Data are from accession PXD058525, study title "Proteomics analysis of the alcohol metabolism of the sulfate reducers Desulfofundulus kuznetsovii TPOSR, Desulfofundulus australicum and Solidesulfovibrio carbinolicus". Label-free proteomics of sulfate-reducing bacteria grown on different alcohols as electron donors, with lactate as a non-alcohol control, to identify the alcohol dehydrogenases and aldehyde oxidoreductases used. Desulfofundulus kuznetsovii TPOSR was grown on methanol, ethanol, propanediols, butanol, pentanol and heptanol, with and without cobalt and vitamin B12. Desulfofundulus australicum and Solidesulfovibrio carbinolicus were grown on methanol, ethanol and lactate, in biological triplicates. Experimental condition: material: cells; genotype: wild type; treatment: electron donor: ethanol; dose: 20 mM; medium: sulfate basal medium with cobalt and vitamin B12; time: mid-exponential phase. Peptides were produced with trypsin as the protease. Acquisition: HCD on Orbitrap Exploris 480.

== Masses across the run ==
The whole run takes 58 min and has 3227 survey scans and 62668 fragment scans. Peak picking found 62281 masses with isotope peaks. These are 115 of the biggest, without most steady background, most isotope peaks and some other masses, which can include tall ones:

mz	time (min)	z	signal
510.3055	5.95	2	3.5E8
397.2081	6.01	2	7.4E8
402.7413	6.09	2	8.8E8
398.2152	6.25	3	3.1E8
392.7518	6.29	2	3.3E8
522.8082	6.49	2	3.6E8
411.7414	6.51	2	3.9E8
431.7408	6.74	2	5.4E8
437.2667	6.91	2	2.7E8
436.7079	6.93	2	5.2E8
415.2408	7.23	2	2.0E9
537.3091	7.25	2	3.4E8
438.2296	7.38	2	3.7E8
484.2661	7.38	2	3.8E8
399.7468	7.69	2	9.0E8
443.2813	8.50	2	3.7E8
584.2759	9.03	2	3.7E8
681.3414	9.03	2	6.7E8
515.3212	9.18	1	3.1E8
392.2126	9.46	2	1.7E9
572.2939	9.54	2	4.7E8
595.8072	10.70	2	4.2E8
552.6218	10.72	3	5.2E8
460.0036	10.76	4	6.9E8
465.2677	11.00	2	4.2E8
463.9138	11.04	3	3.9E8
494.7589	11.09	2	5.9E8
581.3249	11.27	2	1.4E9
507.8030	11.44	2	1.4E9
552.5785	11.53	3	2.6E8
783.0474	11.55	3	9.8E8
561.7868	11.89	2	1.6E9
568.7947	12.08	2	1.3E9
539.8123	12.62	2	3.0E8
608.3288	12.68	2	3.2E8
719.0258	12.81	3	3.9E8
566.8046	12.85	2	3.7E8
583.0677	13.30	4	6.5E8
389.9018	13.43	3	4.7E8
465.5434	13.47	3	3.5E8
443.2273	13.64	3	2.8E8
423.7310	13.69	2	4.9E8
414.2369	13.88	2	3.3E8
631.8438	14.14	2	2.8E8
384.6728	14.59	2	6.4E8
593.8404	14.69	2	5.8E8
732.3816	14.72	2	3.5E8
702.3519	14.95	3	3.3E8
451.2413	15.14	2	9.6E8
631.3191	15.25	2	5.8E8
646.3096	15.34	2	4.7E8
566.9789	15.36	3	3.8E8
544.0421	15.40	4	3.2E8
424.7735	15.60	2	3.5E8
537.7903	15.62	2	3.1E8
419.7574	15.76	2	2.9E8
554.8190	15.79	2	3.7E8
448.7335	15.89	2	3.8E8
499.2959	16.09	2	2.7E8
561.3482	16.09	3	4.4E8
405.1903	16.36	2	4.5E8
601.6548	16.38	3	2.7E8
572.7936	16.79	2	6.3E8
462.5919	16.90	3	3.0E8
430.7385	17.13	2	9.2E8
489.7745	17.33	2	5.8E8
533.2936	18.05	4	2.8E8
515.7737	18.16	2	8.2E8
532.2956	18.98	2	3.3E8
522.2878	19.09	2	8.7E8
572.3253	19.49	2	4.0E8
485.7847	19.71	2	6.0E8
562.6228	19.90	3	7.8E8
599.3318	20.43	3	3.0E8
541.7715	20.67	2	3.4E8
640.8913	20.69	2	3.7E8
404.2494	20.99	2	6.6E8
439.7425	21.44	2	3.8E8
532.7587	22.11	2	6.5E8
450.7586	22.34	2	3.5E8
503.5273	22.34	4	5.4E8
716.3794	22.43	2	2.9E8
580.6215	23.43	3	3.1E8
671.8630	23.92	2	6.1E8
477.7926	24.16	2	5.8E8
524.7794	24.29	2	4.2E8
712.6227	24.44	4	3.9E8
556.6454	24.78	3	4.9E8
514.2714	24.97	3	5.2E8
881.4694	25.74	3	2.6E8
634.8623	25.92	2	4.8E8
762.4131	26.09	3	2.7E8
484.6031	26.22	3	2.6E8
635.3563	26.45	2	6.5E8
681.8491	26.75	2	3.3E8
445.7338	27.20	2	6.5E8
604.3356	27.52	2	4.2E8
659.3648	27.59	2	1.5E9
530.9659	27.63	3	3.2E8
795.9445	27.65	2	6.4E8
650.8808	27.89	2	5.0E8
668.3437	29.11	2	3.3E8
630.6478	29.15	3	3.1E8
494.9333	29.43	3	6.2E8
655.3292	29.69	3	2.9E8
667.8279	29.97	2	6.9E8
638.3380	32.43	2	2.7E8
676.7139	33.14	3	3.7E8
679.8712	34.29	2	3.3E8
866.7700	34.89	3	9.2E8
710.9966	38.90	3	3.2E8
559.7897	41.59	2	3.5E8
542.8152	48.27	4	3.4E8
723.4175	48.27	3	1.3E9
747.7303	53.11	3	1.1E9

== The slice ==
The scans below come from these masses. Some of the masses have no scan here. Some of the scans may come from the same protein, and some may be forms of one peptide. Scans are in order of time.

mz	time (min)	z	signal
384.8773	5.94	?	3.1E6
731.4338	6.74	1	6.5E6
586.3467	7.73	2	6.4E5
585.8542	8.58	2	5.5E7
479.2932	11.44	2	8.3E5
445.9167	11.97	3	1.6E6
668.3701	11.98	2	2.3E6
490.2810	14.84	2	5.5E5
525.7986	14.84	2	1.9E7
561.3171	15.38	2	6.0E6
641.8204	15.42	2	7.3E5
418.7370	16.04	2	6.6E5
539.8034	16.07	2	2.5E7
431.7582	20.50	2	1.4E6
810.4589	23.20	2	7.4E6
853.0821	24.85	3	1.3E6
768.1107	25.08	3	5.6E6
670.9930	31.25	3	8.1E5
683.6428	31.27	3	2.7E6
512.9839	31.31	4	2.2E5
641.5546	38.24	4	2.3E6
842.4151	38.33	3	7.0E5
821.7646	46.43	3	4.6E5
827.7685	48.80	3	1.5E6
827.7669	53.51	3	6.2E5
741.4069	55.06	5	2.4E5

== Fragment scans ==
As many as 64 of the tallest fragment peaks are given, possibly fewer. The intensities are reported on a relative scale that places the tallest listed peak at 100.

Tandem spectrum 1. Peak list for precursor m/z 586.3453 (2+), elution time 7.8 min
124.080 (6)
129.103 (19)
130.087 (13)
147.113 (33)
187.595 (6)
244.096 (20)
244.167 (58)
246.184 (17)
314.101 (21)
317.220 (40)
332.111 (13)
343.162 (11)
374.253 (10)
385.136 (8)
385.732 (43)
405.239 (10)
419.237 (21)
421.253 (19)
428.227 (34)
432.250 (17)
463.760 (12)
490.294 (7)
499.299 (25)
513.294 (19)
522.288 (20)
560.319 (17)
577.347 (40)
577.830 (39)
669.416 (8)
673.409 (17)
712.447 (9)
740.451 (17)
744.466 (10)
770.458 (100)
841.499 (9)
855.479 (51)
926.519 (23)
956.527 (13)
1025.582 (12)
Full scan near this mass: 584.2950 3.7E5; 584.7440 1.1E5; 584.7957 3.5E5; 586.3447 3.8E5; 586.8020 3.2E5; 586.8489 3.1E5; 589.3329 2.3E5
Identified fragments:
* 129.103 = y1-H2O
* 130.087 = y1-NH3
* 147.113 = y1
* 246.184 = y2
* 317.220 = y3
* 419.237 = b8-H2O²⁺
* 421.253 = y8-H2O²⁺
* 428.227 = b4
* 432.250 = y4
* 463.760 = b9²⁺
* 499.299 = y10-H2O²⁺
* 513.294 = b10²⁺
* 577.347 = prec-H2O²⁺
* 577.830 = prec-NH3²⁺
* 669.416 = b6
* 740.451 = b7
* 744.466 = y7
* 841.499 = y8-H2O
* 855.479 = b8
* 926.519 = b9
* 1025.582 = b10
Peptide candidates:
1. RGVDKLAN(deam)AVK (prob. 0.99)
Protein: Chaperonin GroEL (groL, A0A4V0YRB5, Solidesulfovibrio carbinolicus)

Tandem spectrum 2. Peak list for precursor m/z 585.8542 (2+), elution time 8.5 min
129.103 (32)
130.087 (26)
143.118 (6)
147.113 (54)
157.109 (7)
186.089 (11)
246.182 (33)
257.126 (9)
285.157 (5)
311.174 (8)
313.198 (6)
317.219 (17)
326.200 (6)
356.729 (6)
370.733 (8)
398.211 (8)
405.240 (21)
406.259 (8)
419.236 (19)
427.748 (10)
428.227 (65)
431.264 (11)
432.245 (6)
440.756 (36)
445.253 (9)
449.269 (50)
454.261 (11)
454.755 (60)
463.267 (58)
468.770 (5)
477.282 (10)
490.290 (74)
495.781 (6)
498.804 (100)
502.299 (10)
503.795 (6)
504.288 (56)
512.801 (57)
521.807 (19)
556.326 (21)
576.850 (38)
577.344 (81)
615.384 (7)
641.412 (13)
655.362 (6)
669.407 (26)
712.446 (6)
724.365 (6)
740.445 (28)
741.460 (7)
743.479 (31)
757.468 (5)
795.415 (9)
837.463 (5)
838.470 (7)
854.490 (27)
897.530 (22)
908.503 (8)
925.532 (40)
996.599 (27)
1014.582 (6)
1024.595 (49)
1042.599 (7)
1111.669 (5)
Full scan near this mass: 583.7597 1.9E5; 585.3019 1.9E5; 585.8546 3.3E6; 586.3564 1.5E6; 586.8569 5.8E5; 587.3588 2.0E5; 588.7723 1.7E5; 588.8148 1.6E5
Compared with scan 1, this peptide measures about 0.98 Da lighter. Recurring here: scan 1's b4, b6, b7, y1, y2 and y3. Moved by the same mass, divided by the ion's charge: scan 1's b8 to 854.490, b9 to 925.532, b9²⁺ to 463.267, b10 to 1024.595, b10²⁺ to 512.801.
Identified fragments:
* 129.103 = y1-H2O
* 130.087 = y1-NH3
* 147.113 = y1
* 186.089 = internal AN
* 246.182 = y2
* 257.126 = internal ANA
* 285.157 = internal NAV
* 313.198 = b3
* 317.219 = y3
* 326.200 = b6-H2O²⁺
* 419.236 = b8-NH3²⁺
* 427.748 = b8²⁺
* 428.227 = b4
* 431.264 = y4
* 454.261 = b9-H2O²⁺
* 454.755 = b9-NH3²⁺
* 463.267 = b9²⁺
* 498.804 = y10-H2O²⁺
* 502.299 = y5
* 503.795 = b10-H2O²⁺
* 504.288 = b10-NH3²⁺
* 512.801 = b10²⁺
* 556.326 = b5
* 576.850 = prec-H2O²⁺
* 577.344 = prec-NH3²⁺
* 615.384 = y6
* 641.412 = a6
* 669.407 = b6
* 712.446 = a7
* 740.445 = b7
* 743.479 = y7
* 837.463 = b8-NH3
* 854.490 = b8
* 897.530 = a9
* 908.503 = b9-NH3
* 925.532 = b9
* 996.599 = y10-H2O
* 1024.595 = b10
Peptide candidates:
1. RGVDKLANAVK (prob. 0.99)
Protein: Chaperonin GroEL (groL, A0A4V0YRB5, Solidesulfovibrio carbinolicus)

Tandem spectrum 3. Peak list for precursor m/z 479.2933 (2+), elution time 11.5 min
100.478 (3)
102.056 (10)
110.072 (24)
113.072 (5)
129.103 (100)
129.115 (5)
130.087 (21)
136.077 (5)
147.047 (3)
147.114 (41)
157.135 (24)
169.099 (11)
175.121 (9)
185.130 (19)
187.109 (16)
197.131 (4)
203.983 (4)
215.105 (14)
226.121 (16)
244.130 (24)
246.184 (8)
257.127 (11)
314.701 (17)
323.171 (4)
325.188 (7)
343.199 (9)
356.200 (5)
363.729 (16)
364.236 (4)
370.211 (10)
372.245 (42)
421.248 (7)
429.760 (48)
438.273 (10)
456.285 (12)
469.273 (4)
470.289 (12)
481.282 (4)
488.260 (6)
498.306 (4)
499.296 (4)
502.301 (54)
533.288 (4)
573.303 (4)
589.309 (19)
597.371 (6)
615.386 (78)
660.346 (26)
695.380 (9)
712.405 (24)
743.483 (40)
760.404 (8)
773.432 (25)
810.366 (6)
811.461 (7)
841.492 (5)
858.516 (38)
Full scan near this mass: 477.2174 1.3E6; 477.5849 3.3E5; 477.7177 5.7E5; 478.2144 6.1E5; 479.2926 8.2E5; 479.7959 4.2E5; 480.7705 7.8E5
Compared with scan 2, the neutral mass is about 213.12 Da lighter. The peaks in common include that scan's y1, y2, y5, y6 and y7. Shifted by that mass: scan 2's b4 to 215.105 (b2 here), b5 to 343.199 (b3 here), b6 to 456.285 (b4 here), b9 to 712.405 (b7 here).
Identified fragments:
* 129.103 = y1-H2O
* 130.087 = y1-NH3
* 147.114 = y1
* 157.135 = internal LA-CO
* 185.130 = internal LA
* 187.109 = a2
* 215.105 = b2
* 244.130 = internal DK
* 246.184 = y2
* 257.127 = internal ANA
* 325.188 = b3-H2O
* 343.199 = b3
* 363.729 = y7-NH3²⁺
* 370.211 = internal LANA
* 372.245 = y7²⁺
* 421.248 = y8-NH3²⁺
* 429.760 = y8²⁺
* 438.273 = b4-H2O
* 456.285 = b4
* 470.289 = prec-H2O²⁺
* 502.301 = y5
* 615.386 = y6
* 695.380 = b7-NH3
* 712.405 = b7
* 743.483 = y7
* 841.492 = y8-NH3
* 858.516 = y8
Peptide candidates:
1. VDKLANAVK (prob. 0.99)
Protein: Chaperonin GroEL (groL, A0A4V0YRB5, Solidesulfovibrio carbinolicus)

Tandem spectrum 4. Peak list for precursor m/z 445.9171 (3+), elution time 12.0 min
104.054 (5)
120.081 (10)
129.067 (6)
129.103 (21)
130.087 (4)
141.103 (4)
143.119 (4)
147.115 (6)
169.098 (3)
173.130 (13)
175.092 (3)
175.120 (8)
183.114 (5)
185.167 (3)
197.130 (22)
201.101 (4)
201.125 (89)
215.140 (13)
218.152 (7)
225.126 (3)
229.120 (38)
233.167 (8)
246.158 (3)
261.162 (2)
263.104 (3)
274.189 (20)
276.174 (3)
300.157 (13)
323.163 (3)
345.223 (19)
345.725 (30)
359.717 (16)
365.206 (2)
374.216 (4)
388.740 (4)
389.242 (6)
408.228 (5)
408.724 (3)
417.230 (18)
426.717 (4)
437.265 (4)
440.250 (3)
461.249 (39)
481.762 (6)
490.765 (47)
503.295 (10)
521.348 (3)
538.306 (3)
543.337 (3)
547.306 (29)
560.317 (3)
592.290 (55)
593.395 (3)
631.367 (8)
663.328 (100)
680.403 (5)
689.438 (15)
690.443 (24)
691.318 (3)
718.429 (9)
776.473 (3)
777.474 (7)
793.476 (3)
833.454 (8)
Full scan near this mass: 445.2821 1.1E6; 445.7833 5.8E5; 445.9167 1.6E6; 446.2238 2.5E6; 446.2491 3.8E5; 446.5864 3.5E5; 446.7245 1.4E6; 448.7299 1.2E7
Identified fragments:
* 120.081 = imm F
* 129.103 = y1-H2O
* 130.087 = y1-NH3
* 147.115 = y1
* 215.140 = a2
* 225.126 = b2-H2O
* 359.717 = y6²⁺
* 365.206 = y9³⁺
* 408.228 = y7-H2O²⁺
* 408.724 = y7-NH3²⁺
* 417.230 = b7²⁺
* 440.250 = prec-NH3³⁺
* 481.762 = y8-H2O²⁺
* 490.765 = y8²⁺
* 503.295 = b4
* 538.306 = y9-H2O²⁺
* 547.306 = y9²⁺
* 718.429 = y6
* 833.454 = b7
Peptide candidates:
1. EILFDSKAREK (prob. 0.99)
Protein: Chaperonin GroEL (groL, A0A4V0YRB5, Solidesulfovibrio carbinolicus)

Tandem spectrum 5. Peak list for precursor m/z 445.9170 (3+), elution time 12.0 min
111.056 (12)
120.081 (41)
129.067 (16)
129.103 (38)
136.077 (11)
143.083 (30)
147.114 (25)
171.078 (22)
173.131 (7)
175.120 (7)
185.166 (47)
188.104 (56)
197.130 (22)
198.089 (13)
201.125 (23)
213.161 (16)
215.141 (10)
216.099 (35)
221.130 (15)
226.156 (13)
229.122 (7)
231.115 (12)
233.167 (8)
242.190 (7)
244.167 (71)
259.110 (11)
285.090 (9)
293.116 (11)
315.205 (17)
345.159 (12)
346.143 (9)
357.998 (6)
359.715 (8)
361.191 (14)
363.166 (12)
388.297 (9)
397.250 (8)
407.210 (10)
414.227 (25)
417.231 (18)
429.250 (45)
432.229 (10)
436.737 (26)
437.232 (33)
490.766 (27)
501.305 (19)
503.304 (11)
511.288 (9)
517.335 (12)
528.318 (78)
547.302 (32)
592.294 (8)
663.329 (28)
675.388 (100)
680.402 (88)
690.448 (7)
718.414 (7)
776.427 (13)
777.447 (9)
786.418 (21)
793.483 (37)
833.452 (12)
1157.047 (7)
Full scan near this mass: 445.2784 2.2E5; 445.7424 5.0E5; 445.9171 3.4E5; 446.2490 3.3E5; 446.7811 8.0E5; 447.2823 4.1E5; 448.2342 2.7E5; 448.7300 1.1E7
Same precursor as scan 4 and at about the same time. Shared peaks include scan 4's b7, b7²⁺, y1, y6, y6²⁺, y8²⁺ and y9²⁺.
Identified fragments:
* 120.081 = imm F
* 129.103 = y1-H2O
* 147.114 = y1
* 215.141 = a2
* 359.715 = y6²⁺
* 417.231 = b7²⁺
* 490.766 = y8²⁺
* 503.304 = y4
* 547.302 = y9²⁺
* 718.414 = y6
* 833.452 = b7
Peptide candidates:
1. EILFDSKAREK (prob. 0.90)
Protein: Chaperonin GroEL (groL, A0A4V0YRB5, Solidesulfovibrio carbinolicus)
Further peaks fit a co-eluting peptide: NTFVNAPK [z=2] - b2 216.099, y2 244.167, y3 315.205, b3 363.166, y4 429.250, y5 528.318, y6 675.388

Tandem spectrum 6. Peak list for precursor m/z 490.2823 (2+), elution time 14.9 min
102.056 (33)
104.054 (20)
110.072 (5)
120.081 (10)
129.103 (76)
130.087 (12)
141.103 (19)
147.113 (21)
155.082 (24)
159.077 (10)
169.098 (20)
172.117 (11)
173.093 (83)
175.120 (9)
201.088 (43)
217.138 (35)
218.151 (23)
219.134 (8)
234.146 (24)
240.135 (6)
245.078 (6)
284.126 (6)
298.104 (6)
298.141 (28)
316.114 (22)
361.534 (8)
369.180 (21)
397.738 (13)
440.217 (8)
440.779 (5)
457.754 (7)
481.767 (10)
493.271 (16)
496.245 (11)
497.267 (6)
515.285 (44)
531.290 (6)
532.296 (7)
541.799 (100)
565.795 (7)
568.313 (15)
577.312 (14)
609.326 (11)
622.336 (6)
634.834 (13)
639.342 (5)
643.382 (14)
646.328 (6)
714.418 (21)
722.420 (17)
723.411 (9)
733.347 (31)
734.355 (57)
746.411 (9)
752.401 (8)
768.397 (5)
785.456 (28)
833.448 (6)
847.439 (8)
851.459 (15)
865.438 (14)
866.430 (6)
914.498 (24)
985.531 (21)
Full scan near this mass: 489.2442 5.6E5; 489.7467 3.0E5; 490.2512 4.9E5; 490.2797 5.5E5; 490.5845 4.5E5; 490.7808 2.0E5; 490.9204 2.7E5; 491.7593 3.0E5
Identified fragments:
* 102.056 = imm E
* 120.081 = imm F
* 129.103 = y1-H2O
* 130.087 = y1-NH3
* 147.113 = y1
* 234.146 = y2
* 240.135 = b2-H2O
* 481.767 = prec-NH3²⁺
* 496.245 = y4
* 609.326 = y5
* 722.420 = y6
* 746.411 = b6
* 833.448 = b7
* 851.459 = y7
Peptide candidates:
1. KEILFDSK (prob. 0.90)
Protein: Chaperonin GroEL (groL, A0A4V0YRB5, Solidesulfovibrio carbinolicus)

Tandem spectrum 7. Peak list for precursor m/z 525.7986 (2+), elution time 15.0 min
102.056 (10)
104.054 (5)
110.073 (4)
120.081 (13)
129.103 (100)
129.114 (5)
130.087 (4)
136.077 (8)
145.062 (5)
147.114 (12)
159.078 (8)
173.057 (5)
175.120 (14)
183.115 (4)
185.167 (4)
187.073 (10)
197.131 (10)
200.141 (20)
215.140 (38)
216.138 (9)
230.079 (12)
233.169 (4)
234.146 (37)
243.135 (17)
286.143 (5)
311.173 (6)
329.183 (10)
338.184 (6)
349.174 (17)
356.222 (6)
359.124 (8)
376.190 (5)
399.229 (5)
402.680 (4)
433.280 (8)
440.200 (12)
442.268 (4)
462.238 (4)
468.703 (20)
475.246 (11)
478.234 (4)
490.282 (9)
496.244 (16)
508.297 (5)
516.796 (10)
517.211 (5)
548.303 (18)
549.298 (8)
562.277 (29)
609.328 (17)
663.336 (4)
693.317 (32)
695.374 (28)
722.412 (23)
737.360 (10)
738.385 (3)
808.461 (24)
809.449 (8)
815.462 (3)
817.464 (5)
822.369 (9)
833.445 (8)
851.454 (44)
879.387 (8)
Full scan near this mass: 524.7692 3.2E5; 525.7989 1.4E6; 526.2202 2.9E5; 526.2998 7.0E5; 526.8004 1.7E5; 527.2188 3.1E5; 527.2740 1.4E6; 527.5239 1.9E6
Against scan 6, the neutral mass is about 71.03 Da heavier. The two peak together, so the shorter may have broken off the longer in the ion source. The peaks in common include that scan's y1, y2, y4, y5, y6 and y7.
Identified fragments:
* 102.056 = imm E
* 120.081 = imm F
* 129.103 = y1-H2O
* 130.087 = y1-NH3
* 147.114 = y1
* 183.115 = b2-NH3
* 200.141 = b2
* 216.138 = y2-H2O
* 234.146 = y2
* 311.173 = b3-H2O
* 329.183 = b3
* 349.174 = y3
* 356.222 = internal EIL
* 376.190 = internal LFD
* 442.268 = b4
* 478.234 = y4-H2O
* 490.282 = y8²⁺
* 496.244 = y4
* 516.796 = prec-H2O²⁺
* 609.328 = y5
* 722.412 = y6
* 833.445 = y7-H2O
* 851.454 = y7
Peptide candidates:
1. AKEILFDSK (prob. 0.99)
Protein: Chaperonin GroEL (groL, A0A4V0YRB5, Solidesulfovibrio carbinolicus)

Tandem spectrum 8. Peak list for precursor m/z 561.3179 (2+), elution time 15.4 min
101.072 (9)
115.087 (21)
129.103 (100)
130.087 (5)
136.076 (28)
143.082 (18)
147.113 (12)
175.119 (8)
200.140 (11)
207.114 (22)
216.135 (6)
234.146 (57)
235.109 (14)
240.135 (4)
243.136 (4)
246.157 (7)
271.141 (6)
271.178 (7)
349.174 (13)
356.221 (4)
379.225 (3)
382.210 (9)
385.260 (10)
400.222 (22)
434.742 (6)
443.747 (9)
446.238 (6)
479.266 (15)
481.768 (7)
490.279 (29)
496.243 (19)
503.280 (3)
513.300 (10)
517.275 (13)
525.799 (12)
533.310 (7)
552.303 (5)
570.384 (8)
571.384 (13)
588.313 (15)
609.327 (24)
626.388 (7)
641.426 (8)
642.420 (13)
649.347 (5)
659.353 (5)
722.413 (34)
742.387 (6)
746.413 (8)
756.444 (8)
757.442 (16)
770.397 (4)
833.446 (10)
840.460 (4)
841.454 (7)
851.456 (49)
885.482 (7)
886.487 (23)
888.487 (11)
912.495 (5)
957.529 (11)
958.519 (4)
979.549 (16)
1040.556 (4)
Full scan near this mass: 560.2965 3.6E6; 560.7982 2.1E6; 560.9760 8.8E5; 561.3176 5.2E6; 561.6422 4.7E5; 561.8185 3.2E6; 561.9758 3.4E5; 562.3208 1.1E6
Relative to scan 7, this peptide measures about 71.04 Da heavier. The peaks in common include scan 7's y1, y2, y3, y4, y5, y6, y7 and y8²⁺. Shifted by that mass: that scan's b2 to 271.178 (b3 here), b3 to 400.222 (b4 here), b4 to 513.300 (b5 here).
Identified fragments:
* 115.087 = a2
* 129.103 = y1-H2O
* 130.087 = y1-NH3
* 143.082 = b2
* 147.113 = y1
* 200.140 = internal AK
* 216.135 = y2-H2O
* 234.146 = y2
* 243.136 = internal EI
* 271.178 = b3
* 349.174 = y3
* 356.221 = internal EIL
* 382.210 = b4-H2O
* 400.222 = b4
* 481.768 = y8-NH3²⁺
* 490.279 = y8²⁺
* 496.243 = y4
* 513.300 = b5
* 525.799 = y9²⁺
* 609.327 = y5
* 626.388 = b6
* 722.413 = y6
* 833.446 = y7-H2O
* 851.456 = y7
* 888.487 = b8
* 979.549 = y8
Peptide candidates:
1. AAKEILFDSK (prob. 0.99)
Protein: Chaperonin GroEL (groL, A0A4V0YRB5, Solidesulfovibrio carbinolicus)

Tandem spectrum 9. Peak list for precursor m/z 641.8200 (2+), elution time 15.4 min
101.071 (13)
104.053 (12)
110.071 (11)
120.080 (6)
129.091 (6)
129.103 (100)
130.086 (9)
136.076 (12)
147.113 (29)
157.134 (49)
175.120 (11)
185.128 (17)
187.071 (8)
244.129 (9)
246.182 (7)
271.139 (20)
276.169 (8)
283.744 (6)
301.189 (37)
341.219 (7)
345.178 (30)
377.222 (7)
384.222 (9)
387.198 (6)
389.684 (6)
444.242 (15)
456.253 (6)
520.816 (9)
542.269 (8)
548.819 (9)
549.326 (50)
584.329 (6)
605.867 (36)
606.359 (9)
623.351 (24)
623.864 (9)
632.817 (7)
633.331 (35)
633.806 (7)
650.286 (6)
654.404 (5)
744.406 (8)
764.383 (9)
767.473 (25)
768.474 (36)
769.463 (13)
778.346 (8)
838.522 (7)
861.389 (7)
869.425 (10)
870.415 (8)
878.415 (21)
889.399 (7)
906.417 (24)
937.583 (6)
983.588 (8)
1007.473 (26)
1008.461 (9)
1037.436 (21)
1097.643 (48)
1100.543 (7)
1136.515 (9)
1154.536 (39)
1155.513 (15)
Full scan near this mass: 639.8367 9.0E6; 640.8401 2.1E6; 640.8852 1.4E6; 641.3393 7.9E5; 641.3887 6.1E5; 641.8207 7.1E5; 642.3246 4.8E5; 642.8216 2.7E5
Identified fragments:
* 101.071 = imm Q
* 104.053 = imm M
* 120.080 = imm F
* 129.103 = y1-H2O
* 130.086 = y1-NH3
* 147.113 = y1
* 246.182 = y2
* 276.169 = b2
* 377.222 = y3
* 387.198 = b3-H2O
* 389.684 = b7²⁺
* 632.817 = prec-H2O²⁺
* 633.331 = y6
* 650.286 = b5
* 764.383 = y7
* 778.346 = b7
* 861.389 = y8-NH3
* 878.415 = y8
* 889.399 = b8-NH3
* 906.417 = b8
* 1007.473 = y9
* 1037.436 = b9
* 1136.515 = b10
* 1154.536 = y10
Peptide candidates:
1. KFENMGAQMVK (prob. 0.99)
Protein: Chaperonin GroEL (groL, A0A4V0YRB5, Solidesulfovibrio carbinolicus)

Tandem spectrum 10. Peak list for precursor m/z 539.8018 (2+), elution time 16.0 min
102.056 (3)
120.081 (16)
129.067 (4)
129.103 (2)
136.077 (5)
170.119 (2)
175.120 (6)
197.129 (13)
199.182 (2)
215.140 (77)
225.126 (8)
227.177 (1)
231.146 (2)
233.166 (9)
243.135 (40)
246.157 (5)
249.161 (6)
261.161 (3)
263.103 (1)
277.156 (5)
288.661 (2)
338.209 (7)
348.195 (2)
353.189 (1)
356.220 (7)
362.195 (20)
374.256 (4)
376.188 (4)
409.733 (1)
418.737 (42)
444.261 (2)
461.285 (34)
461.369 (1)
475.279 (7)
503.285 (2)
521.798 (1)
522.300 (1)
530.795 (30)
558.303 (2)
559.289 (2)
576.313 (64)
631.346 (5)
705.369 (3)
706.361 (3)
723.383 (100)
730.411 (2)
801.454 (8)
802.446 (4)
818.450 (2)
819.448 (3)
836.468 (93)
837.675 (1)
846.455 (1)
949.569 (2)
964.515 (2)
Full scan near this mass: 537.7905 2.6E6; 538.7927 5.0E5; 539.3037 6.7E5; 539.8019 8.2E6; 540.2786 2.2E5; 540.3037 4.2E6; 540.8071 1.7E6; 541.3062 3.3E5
Against scan 5, this peptide measures about 257.14 Da lighter. Moved by the same mass, divided by the ion's charge: that scan's y4 to 246.157 (y2 here), y6 to 461.285 (y4 here), y6²⁺ to 231.146 (y4²⁺ here), y8²⁺ to 362.195 (y6²⁺ here), y9²⁺ to 418.737 (y7²⁺ here).
Identified fragments:
* 102.056 = a1
* 120.081 = imm F
* 175.120 = y1
* 199.182 = internal IL-CO
* 215.140 = a2
* 225.126 = b2-H2O
* 227.177 = internal IL
* 231.146 = y4²⁺
* 233.166 = internal LF-CO
* 243.135 = b2
* 246.157 = y2
* 261.161 = internal LF
* 263.103 = internal FD
* 288.661 = y5²⁺
* 338.209 = b3-H2O
* 353.189 = y6-H2O²⁺
* 356.220 = b3
* 362.195 = y6²⁺
* 374.256 = y3
* 376.188 = internal LFD
* 409.733 = y7-H2O²⁺
* 418.737 = y7²⁺
* 444.261 = y4-NH3
* 461.285 = y4
* 475.279 = y8²⁺
* 503.285 = b4
* 530.795 = prec-H2O²⁺
* 558.303 = y5-H2O
* 559.289 = y5-NH3
* 576.313 = y5
* 705.369 = y6-H2O
* 706.361 = y6-NH3
* 723.383 = y6
* 818.450 = y7-H2O
* 819.448 = y7-NH3
* 836.468 = y7
Peptide candidates:
1. EILFDSKAR (prob. 0.99)
Protein: Chaperonin GroEL (groL, A0A4V0YRB5, Solidesulfovibrio carbinolicus)
Further peaks fit a co-eluting peptide: LYAVAGQEVK [z=2] - b2 277.156, b3 348.195, y6 631.346, y7 730.411, y8 801.454, y9 964.515

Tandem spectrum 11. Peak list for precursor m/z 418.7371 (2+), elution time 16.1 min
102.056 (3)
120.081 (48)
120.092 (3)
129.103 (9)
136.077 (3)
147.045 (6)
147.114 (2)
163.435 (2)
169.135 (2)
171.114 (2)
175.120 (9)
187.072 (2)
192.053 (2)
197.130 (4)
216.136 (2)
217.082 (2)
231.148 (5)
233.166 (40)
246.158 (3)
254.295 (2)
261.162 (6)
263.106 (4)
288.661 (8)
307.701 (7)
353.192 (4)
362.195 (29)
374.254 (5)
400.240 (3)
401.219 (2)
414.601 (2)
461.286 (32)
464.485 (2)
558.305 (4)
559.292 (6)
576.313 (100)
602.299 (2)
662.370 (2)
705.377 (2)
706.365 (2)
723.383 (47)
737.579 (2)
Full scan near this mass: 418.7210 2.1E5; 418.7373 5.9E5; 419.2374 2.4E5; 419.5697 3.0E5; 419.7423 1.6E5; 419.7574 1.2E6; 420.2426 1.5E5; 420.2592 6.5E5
Against scan 10, the neutral mass is about 242.13 Da lighter. Shared peaks include that scan's y2, y3, y4, y4²⁺, y5, y5²⁺, y6 and y6²⁺. Shifted by that mass: scan 10's b4 to 261.162 (b2 here).
Identified fragments:
* 120.081 = imm F
* 175.120 = y1
* 216.136 = internal SK
* 231.148 = y4²⁺
* 233.166 = a2
* 246.158 = y2
* 261.162 = b2
* 263.106 = internal FD
* 288.661 = y5²⁺
* 353.192 = y6-H2O²⁺
* 362.195 = y6²⁺
* 374.254 = y3
* 461.286 = y4
* 558.305 = y5-H2O
* 559.292 = y5-NH3
* 576.313 = y5
* 705.377 = y6-H2O
* 723.383 = y6
Peptide candidates:
1. LFDSKAR (prob. 0.99)
Protein: Chaperonin GroEL (groL, A0A4V0YRB5, Solidesulfovibrio carbinolicus)

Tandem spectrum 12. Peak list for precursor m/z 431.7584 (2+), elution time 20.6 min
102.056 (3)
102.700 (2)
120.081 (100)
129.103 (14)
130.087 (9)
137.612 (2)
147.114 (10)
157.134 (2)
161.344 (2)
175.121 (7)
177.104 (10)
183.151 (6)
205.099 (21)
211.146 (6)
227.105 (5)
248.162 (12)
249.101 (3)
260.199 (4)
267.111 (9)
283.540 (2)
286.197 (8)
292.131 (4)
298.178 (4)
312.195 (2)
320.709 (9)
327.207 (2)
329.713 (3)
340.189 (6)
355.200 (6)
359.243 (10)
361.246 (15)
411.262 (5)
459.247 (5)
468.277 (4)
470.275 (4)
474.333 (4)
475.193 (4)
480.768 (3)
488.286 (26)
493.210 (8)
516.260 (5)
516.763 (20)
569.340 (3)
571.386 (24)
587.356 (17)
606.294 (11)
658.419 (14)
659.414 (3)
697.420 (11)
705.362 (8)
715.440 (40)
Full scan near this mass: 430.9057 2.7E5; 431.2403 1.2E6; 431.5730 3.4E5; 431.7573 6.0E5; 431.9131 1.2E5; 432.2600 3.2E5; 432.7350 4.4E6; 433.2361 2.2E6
Identified fragments:
* 120.081 = imm F
* 129.103 = y1-H2O
* 130.087 = y1-NH3
* 147.114 = y1
* 177.104 = a2
* 183.151 = internal PI-CO
* 205.099 = b2
* 211.146 = internal PI
* 248.162 = y2
* 286.197 = y5²⁺
* 292.131 = b3
* 298.178 = internal SPI
* 320.709 = y6-H2O²⁺
* 329.713 = y6²⁺
* 355.200 = internal GSPI
* 361.246 = y3
* 411.262 = internal SPII
* 474.333 = y4
* 571.386 = y5
* 658.419 = y6
* 715.440 = y7
Peptide candidates:
1. FGSPIITK (prob. 0.99)
Protein: Chaperonin GroEL (groL, A0A4V0YRB5, Solidesulfovibrio carbinolicus)

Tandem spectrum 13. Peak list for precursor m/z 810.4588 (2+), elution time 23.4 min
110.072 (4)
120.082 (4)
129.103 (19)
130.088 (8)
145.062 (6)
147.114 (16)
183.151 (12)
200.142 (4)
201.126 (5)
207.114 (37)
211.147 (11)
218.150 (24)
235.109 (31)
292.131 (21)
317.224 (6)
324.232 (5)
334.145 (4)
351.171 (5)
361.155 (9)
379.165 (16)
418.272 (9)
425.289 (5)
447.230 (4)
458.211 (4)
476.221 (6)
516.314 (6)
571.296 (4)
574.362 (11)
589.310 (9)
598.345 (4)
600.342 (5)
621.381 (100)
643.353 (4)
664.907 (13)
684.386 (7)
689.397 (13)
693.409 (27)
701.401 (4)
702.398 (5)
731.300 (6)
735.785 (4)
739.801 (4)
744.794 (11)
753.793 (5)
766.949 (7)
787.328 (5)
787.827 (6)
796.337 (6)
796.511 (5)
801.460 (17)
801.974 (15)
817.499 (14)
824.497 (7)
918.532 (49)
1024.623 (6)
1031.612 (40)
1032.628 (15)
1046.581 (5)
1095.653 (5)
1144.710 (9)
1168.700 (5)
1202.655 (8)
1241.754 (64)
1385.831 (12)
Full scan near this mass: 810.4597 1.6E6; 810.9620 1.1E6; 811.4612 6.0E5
Identified fragments:
* 120.082 = imm F
* 129.103 = y1-H2O
* 130.088 = y1-NH3
* 145.062 = internal GS
* 147.114 = y1
* 183.151 = internal PI-CO
* 200.142 = y2-H2O
* 201.126 = y2-NH3
* 207.114 = a2
* 211.147 = internal PI
* 218.150 = y2
* 235.109 = b2
* 292.131 = b3
* 317.224 = y3
* 324.232 = internal PII
* 351.171 = a4
* 361.155 = b4-H2O
* 379.165 = b4
* 418.272 = y4
* 458.211 = b5-H2O
* 476.221 = b5
* 516.314 = y10²⁺
* 571.296 = b6-H2O
* 574.362 = y6
* 589.310 = b6
* 621.381 = y12²⁺
* 643.353 = b13-H2O²⁺
* 664.907 = y13²⁺
* 684.386 = b7-H2O
* 689.397 = y7
* 693.409 = y14²⁺
* 702.398 = b7
* 766.949 = y15²⁺
* 801.460 = prec-H2O²⁺
* 817.499 = y8
* 918.532 = y9
* 1031.612 = y10
* 1046.581 = b10
* 1144.710 = y11
* 1202.655 = b12
* 1241.754 = y12
* 1385.831 = y14
Peptide candidates:
1. SFGSPIITKDGVTVAK (prob. 0.99)
Protein: Chaperonin GroEL (groL, A0A4V0YRB5, Solidesulfovibrio carbinolicus)

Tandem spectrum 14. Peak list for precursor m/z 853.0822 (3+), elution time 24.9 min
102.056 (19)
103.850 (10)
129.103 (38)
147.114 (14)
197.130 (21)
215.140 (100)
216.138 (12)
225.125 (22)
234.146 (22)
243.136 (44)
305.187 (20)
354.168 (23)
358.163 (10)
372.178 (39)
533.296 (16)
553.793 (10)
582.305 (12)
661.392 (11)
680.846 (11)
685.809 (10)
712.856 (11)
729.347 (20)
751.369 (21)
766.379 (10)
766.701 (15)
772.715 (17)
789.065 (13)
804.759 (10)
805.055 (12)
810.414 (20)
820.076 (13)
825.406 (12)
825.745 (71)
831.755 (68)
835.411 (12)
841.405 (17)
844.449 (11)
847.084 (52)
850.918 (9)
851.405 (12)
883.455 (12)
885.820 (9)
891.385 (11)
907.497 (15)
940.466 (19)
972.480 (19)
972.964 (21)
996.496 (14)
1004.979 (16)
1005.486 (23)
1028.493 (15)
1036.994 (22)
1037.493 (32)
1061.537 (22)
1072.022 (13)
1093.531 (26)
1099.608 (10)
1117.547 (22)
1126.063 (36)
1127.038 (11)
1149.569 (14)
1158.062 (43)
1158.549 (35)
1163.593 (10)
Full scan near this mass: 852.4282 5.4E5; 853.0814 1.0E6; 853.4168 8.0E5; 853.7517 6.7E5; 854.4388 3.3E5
Identified fragments:
* 102.056 = a1
* 129.103 = y1-H2O
* 147.114 = y1
* 215.140 = a2
* 216.138 = y2-H2O
* 225.125 = b2-H2O
* 234.146 = y2
* 243.136 = b2
* 305.187 = y3
* 354.168 = b3-H2O
* 358.163 = internal LED
* 372.178 = b3
* 533.296 = y5
* 553.793 = y10²⁺
* 582.305 = y11²⁺
* 661.392 = y6
* 712.856 = y13²⁺
* 729.347 = b6
* 831.755 = prec-CH4SO³⁺
* 847.084 = prec-H2O³⁺
* 850.918 = y15²⁺
* 907.497 = y8
* 940.466 = y17-CH4SO²⁺
* 972.480 = y17²⁺
* 1028.493 = y18-NH3²⁺
* 1036.994 = y18²⁺
* 1037.493 = y18²⁺ 13C
* 1061.537 = y19-CH4SO²⁺
* 1093.531 = y19²⁺
* 1126.063 = y20-CH4SO²⁺
* 1127.038 = b19²⁺
* 1158.062 = y20²⁺
* 1163.593 = y11
Peptide candidates:
1. EIELEDKFENM(ox)GAQM(ox)VKEVASK (prob. 0.99)
Protein: Chaperonin GroEL (groL, A0A4V0YRB5, Solidesulfovibrio carbinolicus)

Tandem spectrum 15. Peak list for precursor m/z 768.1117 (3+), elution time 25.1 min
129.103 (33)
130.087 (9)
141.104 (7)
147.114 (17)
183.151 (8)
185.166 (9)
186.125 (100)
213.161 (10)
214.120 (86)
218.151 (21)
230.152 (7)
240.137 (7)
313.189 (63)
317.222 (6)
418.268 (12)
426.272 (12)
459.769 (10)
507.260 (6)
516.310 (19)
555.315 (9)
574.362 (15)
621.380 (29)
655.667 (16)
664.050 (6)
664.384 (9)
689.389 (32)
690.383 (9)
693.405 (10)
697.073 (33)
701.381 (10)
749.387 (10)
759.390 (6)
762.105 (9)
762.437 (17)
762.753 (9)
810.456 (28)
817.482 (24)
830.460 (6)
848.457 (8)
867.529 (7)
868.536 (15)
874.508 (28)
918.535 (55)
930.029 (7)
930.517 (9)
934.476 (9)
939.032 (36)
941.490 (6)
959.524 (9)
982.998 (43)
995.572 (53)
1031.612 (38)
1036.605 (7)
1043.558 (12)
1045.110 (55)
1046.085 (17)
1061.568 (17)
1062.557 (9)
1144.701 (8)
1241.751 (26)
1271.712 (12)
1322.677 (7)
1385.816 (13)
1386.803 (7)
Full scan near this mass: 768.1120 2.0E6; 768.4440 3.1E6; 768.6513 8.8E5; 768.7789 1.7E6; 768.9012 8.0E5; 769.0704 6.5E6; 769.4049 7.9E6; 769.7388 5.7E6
Compared with scan 13, the neutral mass is about 682.41 Da heavier. The peaks in common include that scan's y9, y10, y10²⁺, y11, y12, y12²⁺, y14 and y14²⁺. Shifted by that mass: that scan's b4 to 1061.568 (b10 here), b6 to 1271.712 (b12 here).
Identified fragments:
* 129.103 = y1-H2O
* 130.087 = y1-NH3
* 147.114 = y1
* 185.166 = internal VI-CO
* 186.125 = a2
* 213.161 = internal VI
* 214.120 = b2
* 218.151 = y2
* 230.152 = internal TK
* 313.189 = b3
* 317.222 = y3
* 418.268 = y4
* 426.272 = b4
* 459.769 = y9²⁺
* 516.310 = y10²⁺
* 555.315 = b5
* 574.362 = y6
* 621.380 = y12²⁺
* 664.050 = y19³⁺
* 664.384 = y19³⁺ 13C
* 689.389 = y7
* 693.405 = y14²⁺
* 697.073 = y20³⁺
* 762.105 = prec-H2O³⁺
* 762.437 = prec-NH3³⁺
* 810.456 = y16²⁺
* 817.482 = y8
* 874.508 = y17²⁺
* 918.535 = y9
* 930.029 = y18-H2O²⁺
* 930.517 = y18-NH3²⁺
* 939.032 = y18²⁺
* 995.572 = y19²⁺
* 1031.612 = y10
* 1036.605 = y20-NH3²⁺
* 1043.558 = b10-H2O
* 1045.110 = y20²⁺
* 1061.568 = b10
* 1144.701 = y11
* 1241.751 = y12
* 1271.712 = b12
* 1385.816 = y14
Peptide candidates:
1. NVVIEKSFGSPIITKDGVTVAK (prob. 0.99)
Protein: Chaperonin GroEL (groL, A0A4V0YRB5, Solidesulfovibrio carbinolicus)

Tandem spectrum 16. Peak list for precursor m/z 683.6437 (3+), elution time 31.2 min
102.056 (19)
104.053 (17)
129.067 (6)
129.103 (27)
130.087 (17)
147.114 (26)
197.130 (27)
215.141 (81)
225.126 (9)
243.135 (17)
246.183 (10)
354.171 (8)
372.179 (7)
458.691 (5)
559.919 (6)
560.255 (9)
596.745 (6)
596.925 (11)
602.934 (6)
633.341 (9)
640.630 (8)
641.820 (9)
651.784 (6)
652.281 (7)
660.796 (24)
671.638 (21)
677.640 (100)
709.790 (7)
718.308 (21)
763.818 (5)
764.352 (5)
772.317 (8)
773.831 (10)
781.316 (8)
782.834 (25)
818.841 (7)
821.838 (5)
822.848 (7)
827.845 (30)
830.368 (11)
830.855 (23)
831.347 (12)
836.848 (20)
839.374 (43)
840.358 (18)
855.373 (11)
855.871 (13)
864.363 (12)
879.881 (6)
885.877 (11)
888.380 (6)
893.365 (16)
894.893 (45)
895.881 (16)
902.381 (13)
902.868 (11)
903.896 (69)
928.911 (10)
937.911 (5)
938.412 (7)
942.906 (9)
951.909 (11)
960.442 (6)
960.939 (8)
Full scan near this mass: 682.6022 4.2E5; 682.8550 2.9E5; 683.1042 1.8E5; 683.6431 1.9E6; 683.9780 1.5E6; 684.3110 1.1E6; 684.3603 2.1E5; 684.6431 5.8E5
Against scan 9, the neutral mass is about 766.28 Da heavier. Shared peaks include scan 9's y1, y2 and y6.
Identified fragments:
* 102.056 = a1
* 104.053 = imm M
* 129.067 = internal GA
* 129.103 = y1-H2O
* 130.087 = y1-NH3
* 147.114 = y1
* 215.141 = a2
* 225.126 = b2-H2O
* 243.135 = b2
* 246.183 = y2
* 354.171 = b3-H2O
* 372.179 = b3
* 559.919 = y14³⁺
* 560.255 = y14³⁺ 13C
* 596.745 = y10²⁺
* 602.934 = y15³⁺
* 633.341 = y6
* 640.630 = y16³⁺
* 651.784 = y11-H2O²⁺
* 652.281 = y11-NH3²⁺
* 660.796 = y11²⁺
* 677.640 = prec-H2O³⁺
* 709.790 = y12-NH3²⁺
* 718.308 = y12²⁺
* 763.818 = b13-H2O²⁺
* 773.831 = y13-H2O²⁺
* 782.834 = y13²⁺
* 827.845 = b14-H2O²⁺
* 830.368 = y14-H2O²⁺
* 830.855 = y14-NH3²⁺
* 836.848 = b14²⁺
* 839.374 = y14²⁺
* 893.365 = b15-H2O²⁺
* 894.893 = y15-H2O²⁺
* 902.381 = b15²⁺
* 903.896 = y15²⁺
* 942.906 = b16-H2O²⁺
* 951.909 = b16²⁺
* 960.442 = y16²⁺
* 960.939 = y16²⁺ 13C
Peptide candidates:
1. EIELEDKFENMGAQMVK with a calcium ion in place of two protons (+37.947 Da) (unlocalised) (prob. 0.90)
Protein: Chaperonin GroEL (groL, A0A4V0YRB5, Solidesulfovibrio carbinolicus)

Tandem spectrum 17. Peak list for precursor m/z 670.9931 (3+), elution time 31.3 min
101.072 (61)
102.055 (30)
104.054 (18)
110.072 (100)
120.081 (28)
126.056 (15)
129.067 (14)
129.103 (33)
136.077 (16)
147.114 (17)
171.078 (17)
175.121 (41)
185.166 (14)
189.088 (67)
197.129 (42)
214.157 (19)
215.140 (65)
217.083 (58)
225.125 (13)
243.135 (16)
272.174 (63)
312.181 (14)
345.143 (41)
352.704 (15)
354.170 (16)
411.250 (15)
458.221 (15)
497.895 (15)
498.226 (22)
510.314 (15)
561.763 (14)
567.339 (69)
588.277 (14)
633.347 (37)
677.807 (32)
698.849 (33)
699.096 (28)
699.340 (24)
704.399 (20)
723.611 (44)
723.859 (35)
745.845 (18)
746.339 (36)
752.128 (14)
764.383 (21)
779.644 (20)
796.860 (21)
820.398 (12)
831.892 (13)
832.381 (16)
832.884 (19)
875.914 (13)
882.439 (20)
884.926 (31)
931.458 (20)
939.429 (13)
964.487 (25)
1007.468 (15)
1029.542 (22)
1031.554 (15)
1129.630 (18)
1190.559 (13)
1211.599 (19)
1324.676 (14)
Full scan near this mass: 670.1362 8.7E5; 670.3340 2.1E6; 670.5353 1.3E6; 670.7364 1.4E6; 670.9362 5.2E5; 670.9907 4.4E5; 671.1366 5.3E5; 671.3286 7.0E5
Relative to scan 16, the neutral mass is about 37.95 Da lighter. The peaks in common include scan 16's b2, y1 and y6. Shifted by that mass, divided by the ion's charge: scan 16's y12²⁺ to 699.340, y14²⁺ to 820.398, y15²⁺ to 884.926.
Identified fragments:
* 101.072 = imm Q
* 102.055 = a1
* 104.054 = imm M
* 120.081 = imm F
* 129.103 = y1-H2O
* 147.114 = y1
* 215.140 = a2
* 225.125 = b2-H2O
* 243.135 = b2
* 354.170 = b3-H2O
* 633.347 = y6
* 699.340 = y12²⁺
* 764.383 = y7
* 820.398 = y14²⁺
* 875.914 = y15-H2O²⁺
* 884.926 = y15²⁺
* 1007.468 = y9
Peptide candidates:
1. EIELEDKFENMGAQMVK (prob. 0.90)
Protein: Chaperonin GroEL (groL, A0A4V0YRB5, Solidesulfovibrio carbinolicus)

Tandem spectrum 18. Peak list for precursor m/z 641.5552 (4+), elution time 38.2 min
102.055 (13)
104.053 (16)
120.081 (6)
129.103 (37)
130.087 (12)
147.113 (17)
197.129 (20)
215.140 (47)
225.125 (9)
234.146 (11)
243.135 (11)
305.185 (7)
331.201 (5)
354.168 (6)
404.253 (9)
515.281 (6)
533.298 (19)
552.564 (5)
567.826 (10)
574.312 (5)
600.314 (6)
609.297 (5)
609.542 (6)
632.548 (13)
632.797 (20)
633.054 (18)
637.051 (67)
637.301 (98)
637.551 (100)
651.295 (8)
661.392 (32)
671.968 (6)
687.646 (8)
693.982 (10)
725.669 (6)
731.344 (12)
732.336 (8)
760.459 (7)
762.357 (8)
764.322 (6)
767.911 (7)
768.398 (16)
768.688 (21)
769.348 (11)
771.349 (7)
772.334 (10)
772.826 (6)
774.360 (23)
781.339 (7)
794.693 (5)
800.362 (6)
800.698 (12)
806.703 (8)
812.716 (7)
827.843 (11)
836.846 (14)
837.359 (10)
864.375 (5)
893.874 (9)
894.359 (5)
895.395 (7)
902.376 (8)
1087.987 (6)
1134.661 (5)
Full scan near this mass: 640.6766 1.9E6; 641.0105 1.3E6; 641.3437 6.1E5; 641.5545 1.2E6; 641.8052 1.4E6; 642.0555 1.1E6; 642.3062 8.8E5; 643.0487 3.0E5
Relative to scan 14, this peptide measures about 5.97 Da heavier. Recurring here: that scan's b2, y1, y2, y3, y5 and y6.
Identified fragments:
* 102.055 = a1
* 104.053 = imm M
* 120.081 = imm F
* 129.103 = y1-H2O
* 130.087 = y1-NH3
* 147.113 = y1
* 215.140 = a2
* 225.125 = b2-H2O
* 234.146 = y2
* 243.135 = b2
* 305.185 = y3
* 331.201 = y6²⁺
* 354.168 = b3-H2O
* 404.253 = y4
* 515.281 = y5-H2O
* 533.298 = y5
* 574.312 = y11²⁺
* 609.297 = y21⁴⁺
* 609.542 = y21⁴⁺ 13C
* 637.051 = prec-H2O⁴⁺
* 637.301 = prec-NH3⁴⁺
* 637.551 = prec-NH3⁴⁺ 13C
* 661.392 = y6
* 731.344 = y19³⁺
* 760.459 = y7
* 772.826 = b13²⁺
* 774.360 = y20³⁺
* 827.843 = b14-H2O²⁺
* 836.846 = b14²⁺
* 895.395 = b7
* 902.376 = b15²⁺
Peptide candidates:
1. EIELEDKFENMGAQMVKEVASK, carrying a potassium ion in place of a proton (+37.956 Da) at an undetermined site (prob. 0.90)
Protein: Chaperonin GroEL (groL, A0A4V0YRB5, Solidesulfovibrio carbinolicus)

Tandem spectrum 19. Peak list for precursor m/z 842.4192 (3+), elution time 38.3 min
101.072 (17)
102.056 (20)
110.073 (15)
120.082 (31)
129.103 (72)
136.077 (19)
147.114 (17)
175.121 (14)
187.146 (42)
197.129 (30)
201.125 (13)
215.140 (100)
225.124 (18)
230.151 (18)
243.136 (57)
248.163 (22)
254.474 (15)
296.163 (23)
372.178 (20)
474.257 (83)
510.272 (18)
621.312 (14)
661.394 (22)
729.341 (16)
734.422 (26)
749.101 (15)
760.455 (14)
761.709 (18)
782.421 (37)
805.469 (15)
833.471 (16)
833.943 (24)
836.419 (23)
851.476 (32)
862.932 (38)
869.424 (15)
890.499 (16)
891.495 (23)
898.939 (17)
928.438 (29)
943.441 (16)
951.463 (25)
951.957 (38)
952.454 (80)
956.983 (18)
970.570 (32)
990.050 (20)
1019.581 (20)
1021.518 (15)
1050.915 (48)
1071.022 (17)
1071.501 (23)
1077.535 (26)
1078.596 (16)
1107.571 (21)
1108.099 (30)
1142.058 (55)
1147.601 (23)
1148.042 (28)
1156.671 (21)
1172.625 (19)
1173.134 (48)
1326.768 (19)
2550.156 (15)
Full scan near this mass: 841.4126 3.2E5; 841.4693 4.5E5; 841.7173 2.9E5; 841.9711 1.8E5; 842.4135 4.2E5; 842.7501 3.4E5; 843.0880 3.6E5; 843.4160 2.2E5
Relative to scan 14, this peptide measures about 31.99 Da lighter. Shared peaks include scan 14's b2, b3, b6, y1 and y6. Shifted by that mass, divided by the ion's charge: scan 14's y19²⁺ to 1077.535, y20²⁺ to 1142.058.
Identified fragments:
* 101.072 = imm Q
* 102.056 = a1
* 120.082 = imm F
* 129.103 = y1-H2O
* 147.114 = y1
* 215.140 = a2
* 225.124 = b2-H2O
* 243.136 = b2
* 372.178 = b3
* 510.272 = y9²⁺
* 661.394 = y6
* 729.341 = b6
* 760.455 = y7
* 761.709 = y20³⁺
* 836.419 = prec-H2O³⁺
* 891.495 = y8
* 898.939 = y16²⁺
* 1077.535 = y19²⁺
* 1142.058 = y20²⁺
* 1147.601 = y11
Peptide candidates:
1. EIELEDKFENMGAQMVKEVASK (prob. 0.90)
Protein: Chaperonin GroEL (groL, A0A4V0YRB5, Solidesulfovibrio carbinolicus)

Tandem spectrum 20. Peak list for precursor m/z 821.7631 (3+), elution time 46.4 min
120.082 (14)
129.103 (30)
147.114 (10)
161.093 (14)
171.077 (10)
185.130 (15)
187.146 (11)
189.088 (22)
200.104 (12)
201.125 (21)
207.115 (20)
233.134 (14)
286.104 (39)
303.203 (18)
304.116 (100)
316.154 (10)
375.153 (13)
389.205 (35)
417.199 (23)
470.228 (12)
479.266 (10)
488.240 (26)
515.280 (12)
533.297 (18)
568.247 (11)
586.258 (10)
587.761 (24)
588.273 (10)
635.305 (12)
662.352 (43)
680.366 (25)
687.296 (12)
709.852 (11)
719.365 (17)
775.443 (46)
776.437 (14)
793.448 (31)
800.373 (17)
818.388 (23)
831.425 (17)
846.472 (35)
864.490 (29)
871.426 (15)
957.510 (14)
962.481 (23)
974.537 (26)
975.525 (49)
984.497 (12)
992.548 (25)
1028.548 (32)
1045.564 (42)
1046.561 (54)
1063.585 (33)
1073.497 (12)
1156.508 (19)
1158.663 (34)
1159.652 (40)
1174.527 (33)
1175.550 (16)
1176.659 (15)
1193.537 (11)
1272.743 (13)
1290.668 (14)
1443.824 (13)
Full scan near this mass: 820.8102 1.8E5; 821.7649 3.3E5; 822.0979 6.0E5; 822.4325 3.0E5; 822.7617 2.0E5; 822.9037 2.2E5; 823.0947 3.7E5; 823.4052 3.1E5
Identified fragments: nothing assigned
Peptide candidates: unidentified

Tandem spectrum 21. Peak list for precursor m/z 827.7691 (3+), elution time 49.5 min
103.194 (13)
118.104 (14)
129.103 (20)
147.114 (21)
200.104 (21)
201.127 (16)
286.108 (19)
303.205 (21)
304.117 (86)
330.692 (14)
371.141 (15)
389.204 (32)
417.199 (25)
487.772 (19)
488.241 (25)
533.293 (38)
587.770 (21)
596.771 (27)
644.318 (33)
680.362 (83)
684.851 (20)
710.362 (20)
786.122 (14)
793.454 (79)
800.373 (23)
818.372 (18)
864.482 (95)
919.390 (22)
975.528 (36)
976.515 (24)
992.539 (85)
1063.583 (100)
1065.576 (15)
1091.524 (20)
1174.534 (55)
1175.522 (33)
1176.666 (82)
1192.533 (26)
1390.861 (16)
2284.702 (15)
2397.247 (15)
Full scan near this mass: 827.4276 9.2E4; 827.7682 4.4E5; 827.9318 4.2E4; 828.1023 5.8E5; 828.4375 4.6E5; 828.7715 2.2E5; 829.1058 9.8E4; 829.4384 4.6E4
Identified fragments:
* 129.103 = y1-H2O
* 147.114 = y1
* 200.104 = internal AQ
* 286.108 = b3-H2O
* 303.205 = y3
* 304.117 = b3
* 389.204 = a4
* 417.199 = b4
* 487.772 = y9-H2O²⁺
* 488.241 = b5
* 533.293 = y5
* 680.362 = y6
* 793.454 = y7
* 864.482 = y8
* 919.390 = b10
* 975.528 = y9-NH3
* 992.539 = y9
* 1063.583 = y10
* 1174.534 = b13-H2O
* 1176.666 = y11
* 1192.533 = b13
Peptide candidates:
1. TSDIAGDGTTTATILAQAIFTEGVK (prob. 0.99)
Protein: Chaperonin GroEL (groL, A0A4V0YRB5, Solidesulfovibrio carbinolicus)

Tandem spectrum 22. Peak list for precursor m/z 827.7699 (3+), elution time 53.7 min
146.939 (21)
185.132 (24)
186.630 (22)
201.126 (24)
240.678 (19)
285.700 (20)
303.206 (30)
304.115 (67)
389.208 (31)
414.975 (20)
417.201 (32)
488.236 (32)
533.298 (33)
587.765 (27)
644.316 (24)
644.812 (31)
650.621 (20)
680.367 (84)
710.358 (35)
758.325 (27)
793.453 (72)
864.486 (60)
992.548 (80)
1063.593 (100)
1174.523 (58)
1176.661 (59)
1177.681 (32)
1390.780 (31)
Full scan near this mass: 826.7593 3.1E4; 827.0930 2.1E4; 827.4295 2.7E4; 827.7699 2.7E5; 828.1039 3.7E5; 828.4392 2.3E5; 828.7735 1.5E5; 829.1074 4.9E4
Same precursor as scan 21, but 4 min later. Shared peaks include that scan's y3, y5, y6, y7, y8, y9, y10 and y11.
Identified fragments:
* 303.206 = y3
* 304.115 = b3
* 389.208 = a4
* 417.201 = b4
* 488.236 = b5
* 533.298 = y5
* 680.367 = y6
* 793.453 = y7
* 864.486 = y8
* 992.548 = y9
* 1063.593 = y10
* 1174.523 = b13-H2O
* 1176.661 = y11
* 1390.780 = y13
Peptide candidates:
1. TSDIAGDGTTTATILAQAIFTEGVK (prob. 0.99)
Protein: Chaperonin GroEL (groL, A0A4V0YRB5, Solidesulfovibrio carbinolicus)

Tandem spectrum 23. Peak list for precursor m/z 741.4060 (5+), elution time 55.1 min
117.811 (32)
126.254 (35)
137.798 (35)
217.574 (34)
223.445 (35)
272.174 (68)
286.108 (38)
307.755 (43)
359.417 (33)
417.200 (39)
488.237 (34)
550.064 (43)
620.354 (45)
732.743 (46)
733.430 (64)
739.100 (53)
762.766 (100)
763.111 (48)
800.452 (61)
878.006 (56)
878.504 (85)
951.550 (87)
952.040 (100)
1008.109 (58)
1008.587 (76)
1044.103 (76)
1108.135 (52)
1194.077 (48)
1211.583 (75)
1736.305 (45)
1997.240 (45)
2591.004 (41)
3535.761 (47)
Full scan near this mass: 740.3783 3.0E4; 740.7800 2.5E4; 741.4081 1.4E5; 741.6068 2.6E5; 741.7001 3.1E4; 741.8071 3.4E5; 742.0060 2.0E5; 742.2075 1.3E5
Identified fragments:
* 286.108 = b3-H2O
* 417.200 = b4
* 488.237 = b5
* 878.006 = y17²⁺
* 878.504 = y17²⁺ 13C
* 951.550 = y18²⁺
Peptide candidates:
1. TSDIAGDGTTTATILAQAIFTEGVKLVAAGRNPMAIK (prob. 0.60)
Protein: Chaperonin GroEL (groL, A0A4V0YRB5, Solidesulfovibrio carbinolicus), if the peptide is right

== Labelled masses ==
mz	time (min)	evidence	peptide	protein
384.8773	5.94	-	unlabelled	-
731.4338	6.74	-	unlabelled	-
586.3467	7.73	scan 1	RGVDKLAN(deam)AVK	groL
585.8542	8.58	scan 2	RGVDKLANAVK	groL
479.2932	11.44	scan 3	VDKLANAVK	groL
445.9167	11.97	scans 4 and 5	EILFDSKAREK	groL
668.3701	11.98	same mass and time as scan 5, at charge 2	EILFDSKAREK	groL
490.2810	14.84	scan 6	KEILFDSK	groL
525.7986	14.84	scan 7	AKEILFDSK	groL
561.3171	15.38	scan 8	AAKEILFDSK	groL
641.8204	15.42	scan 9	KFENMGAQMVK	groL
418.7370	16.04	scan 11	LFDSKAR	groL
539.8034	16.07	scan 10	EILFDSKAR	groL
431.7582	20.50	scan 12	FGSPIITK	groL
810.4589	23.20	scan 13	SFGSPIITKDGVTVAK	groL
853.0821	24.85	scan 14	EIELEDKFENM(ox)GAQM(ox)VKEVASK	groL
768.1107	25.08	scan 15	NVVIEKSFGSPIITKDGVTVAK	groL
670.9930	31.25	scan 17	EIELEDKFENMGAQMVK	groL
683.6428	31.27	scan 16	EIELEDKFENMGAQMVK, carrying a calcium ion in place of two protons (+37.947 Da) at an undetermined site	groL
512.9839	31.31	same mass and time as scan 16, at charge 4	EIELEDKFENMGAQMVK with a calcium ion in place of two protons (+37.947 Da) (unlocalised)	groL
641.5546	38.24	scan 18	EIELEDKFENMGAQMVKEVASK, carrying a potassium ion in place of a proton (+37.956 Da) at an undetermined site	groL
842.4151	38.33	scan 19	EIELEDKFENMGAQMVKEVASK	groL
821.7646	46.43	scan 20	unlabelled	-
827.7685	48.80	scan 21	TSDIAGDGTTTATILAQAIFTEGVK	groL
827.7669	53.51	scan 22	TSDIAGDGTTTATILAQAIFTEGVK	groL
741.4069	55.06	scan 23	TSDIAGDGTTTATILAQAIFTEGVKLVAAGRNPMAIK (uncertain)	groL, if the peptide is right

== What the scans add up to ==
- Scans 1, 2, 3, 4, 5, 6, 7, 8, 9, 10, 11, 12, 13, 14, 15, 16, 17, 18, 19, 21 and 22: 15 peptides of Chaperonin GroEL (groL, A0A4V0YRB5, Solidesulfovibrio carbinolicus). These scans cover residues 2-15, 18-28 and 37-105 of its 546 residues. Scan 23 may belong here too.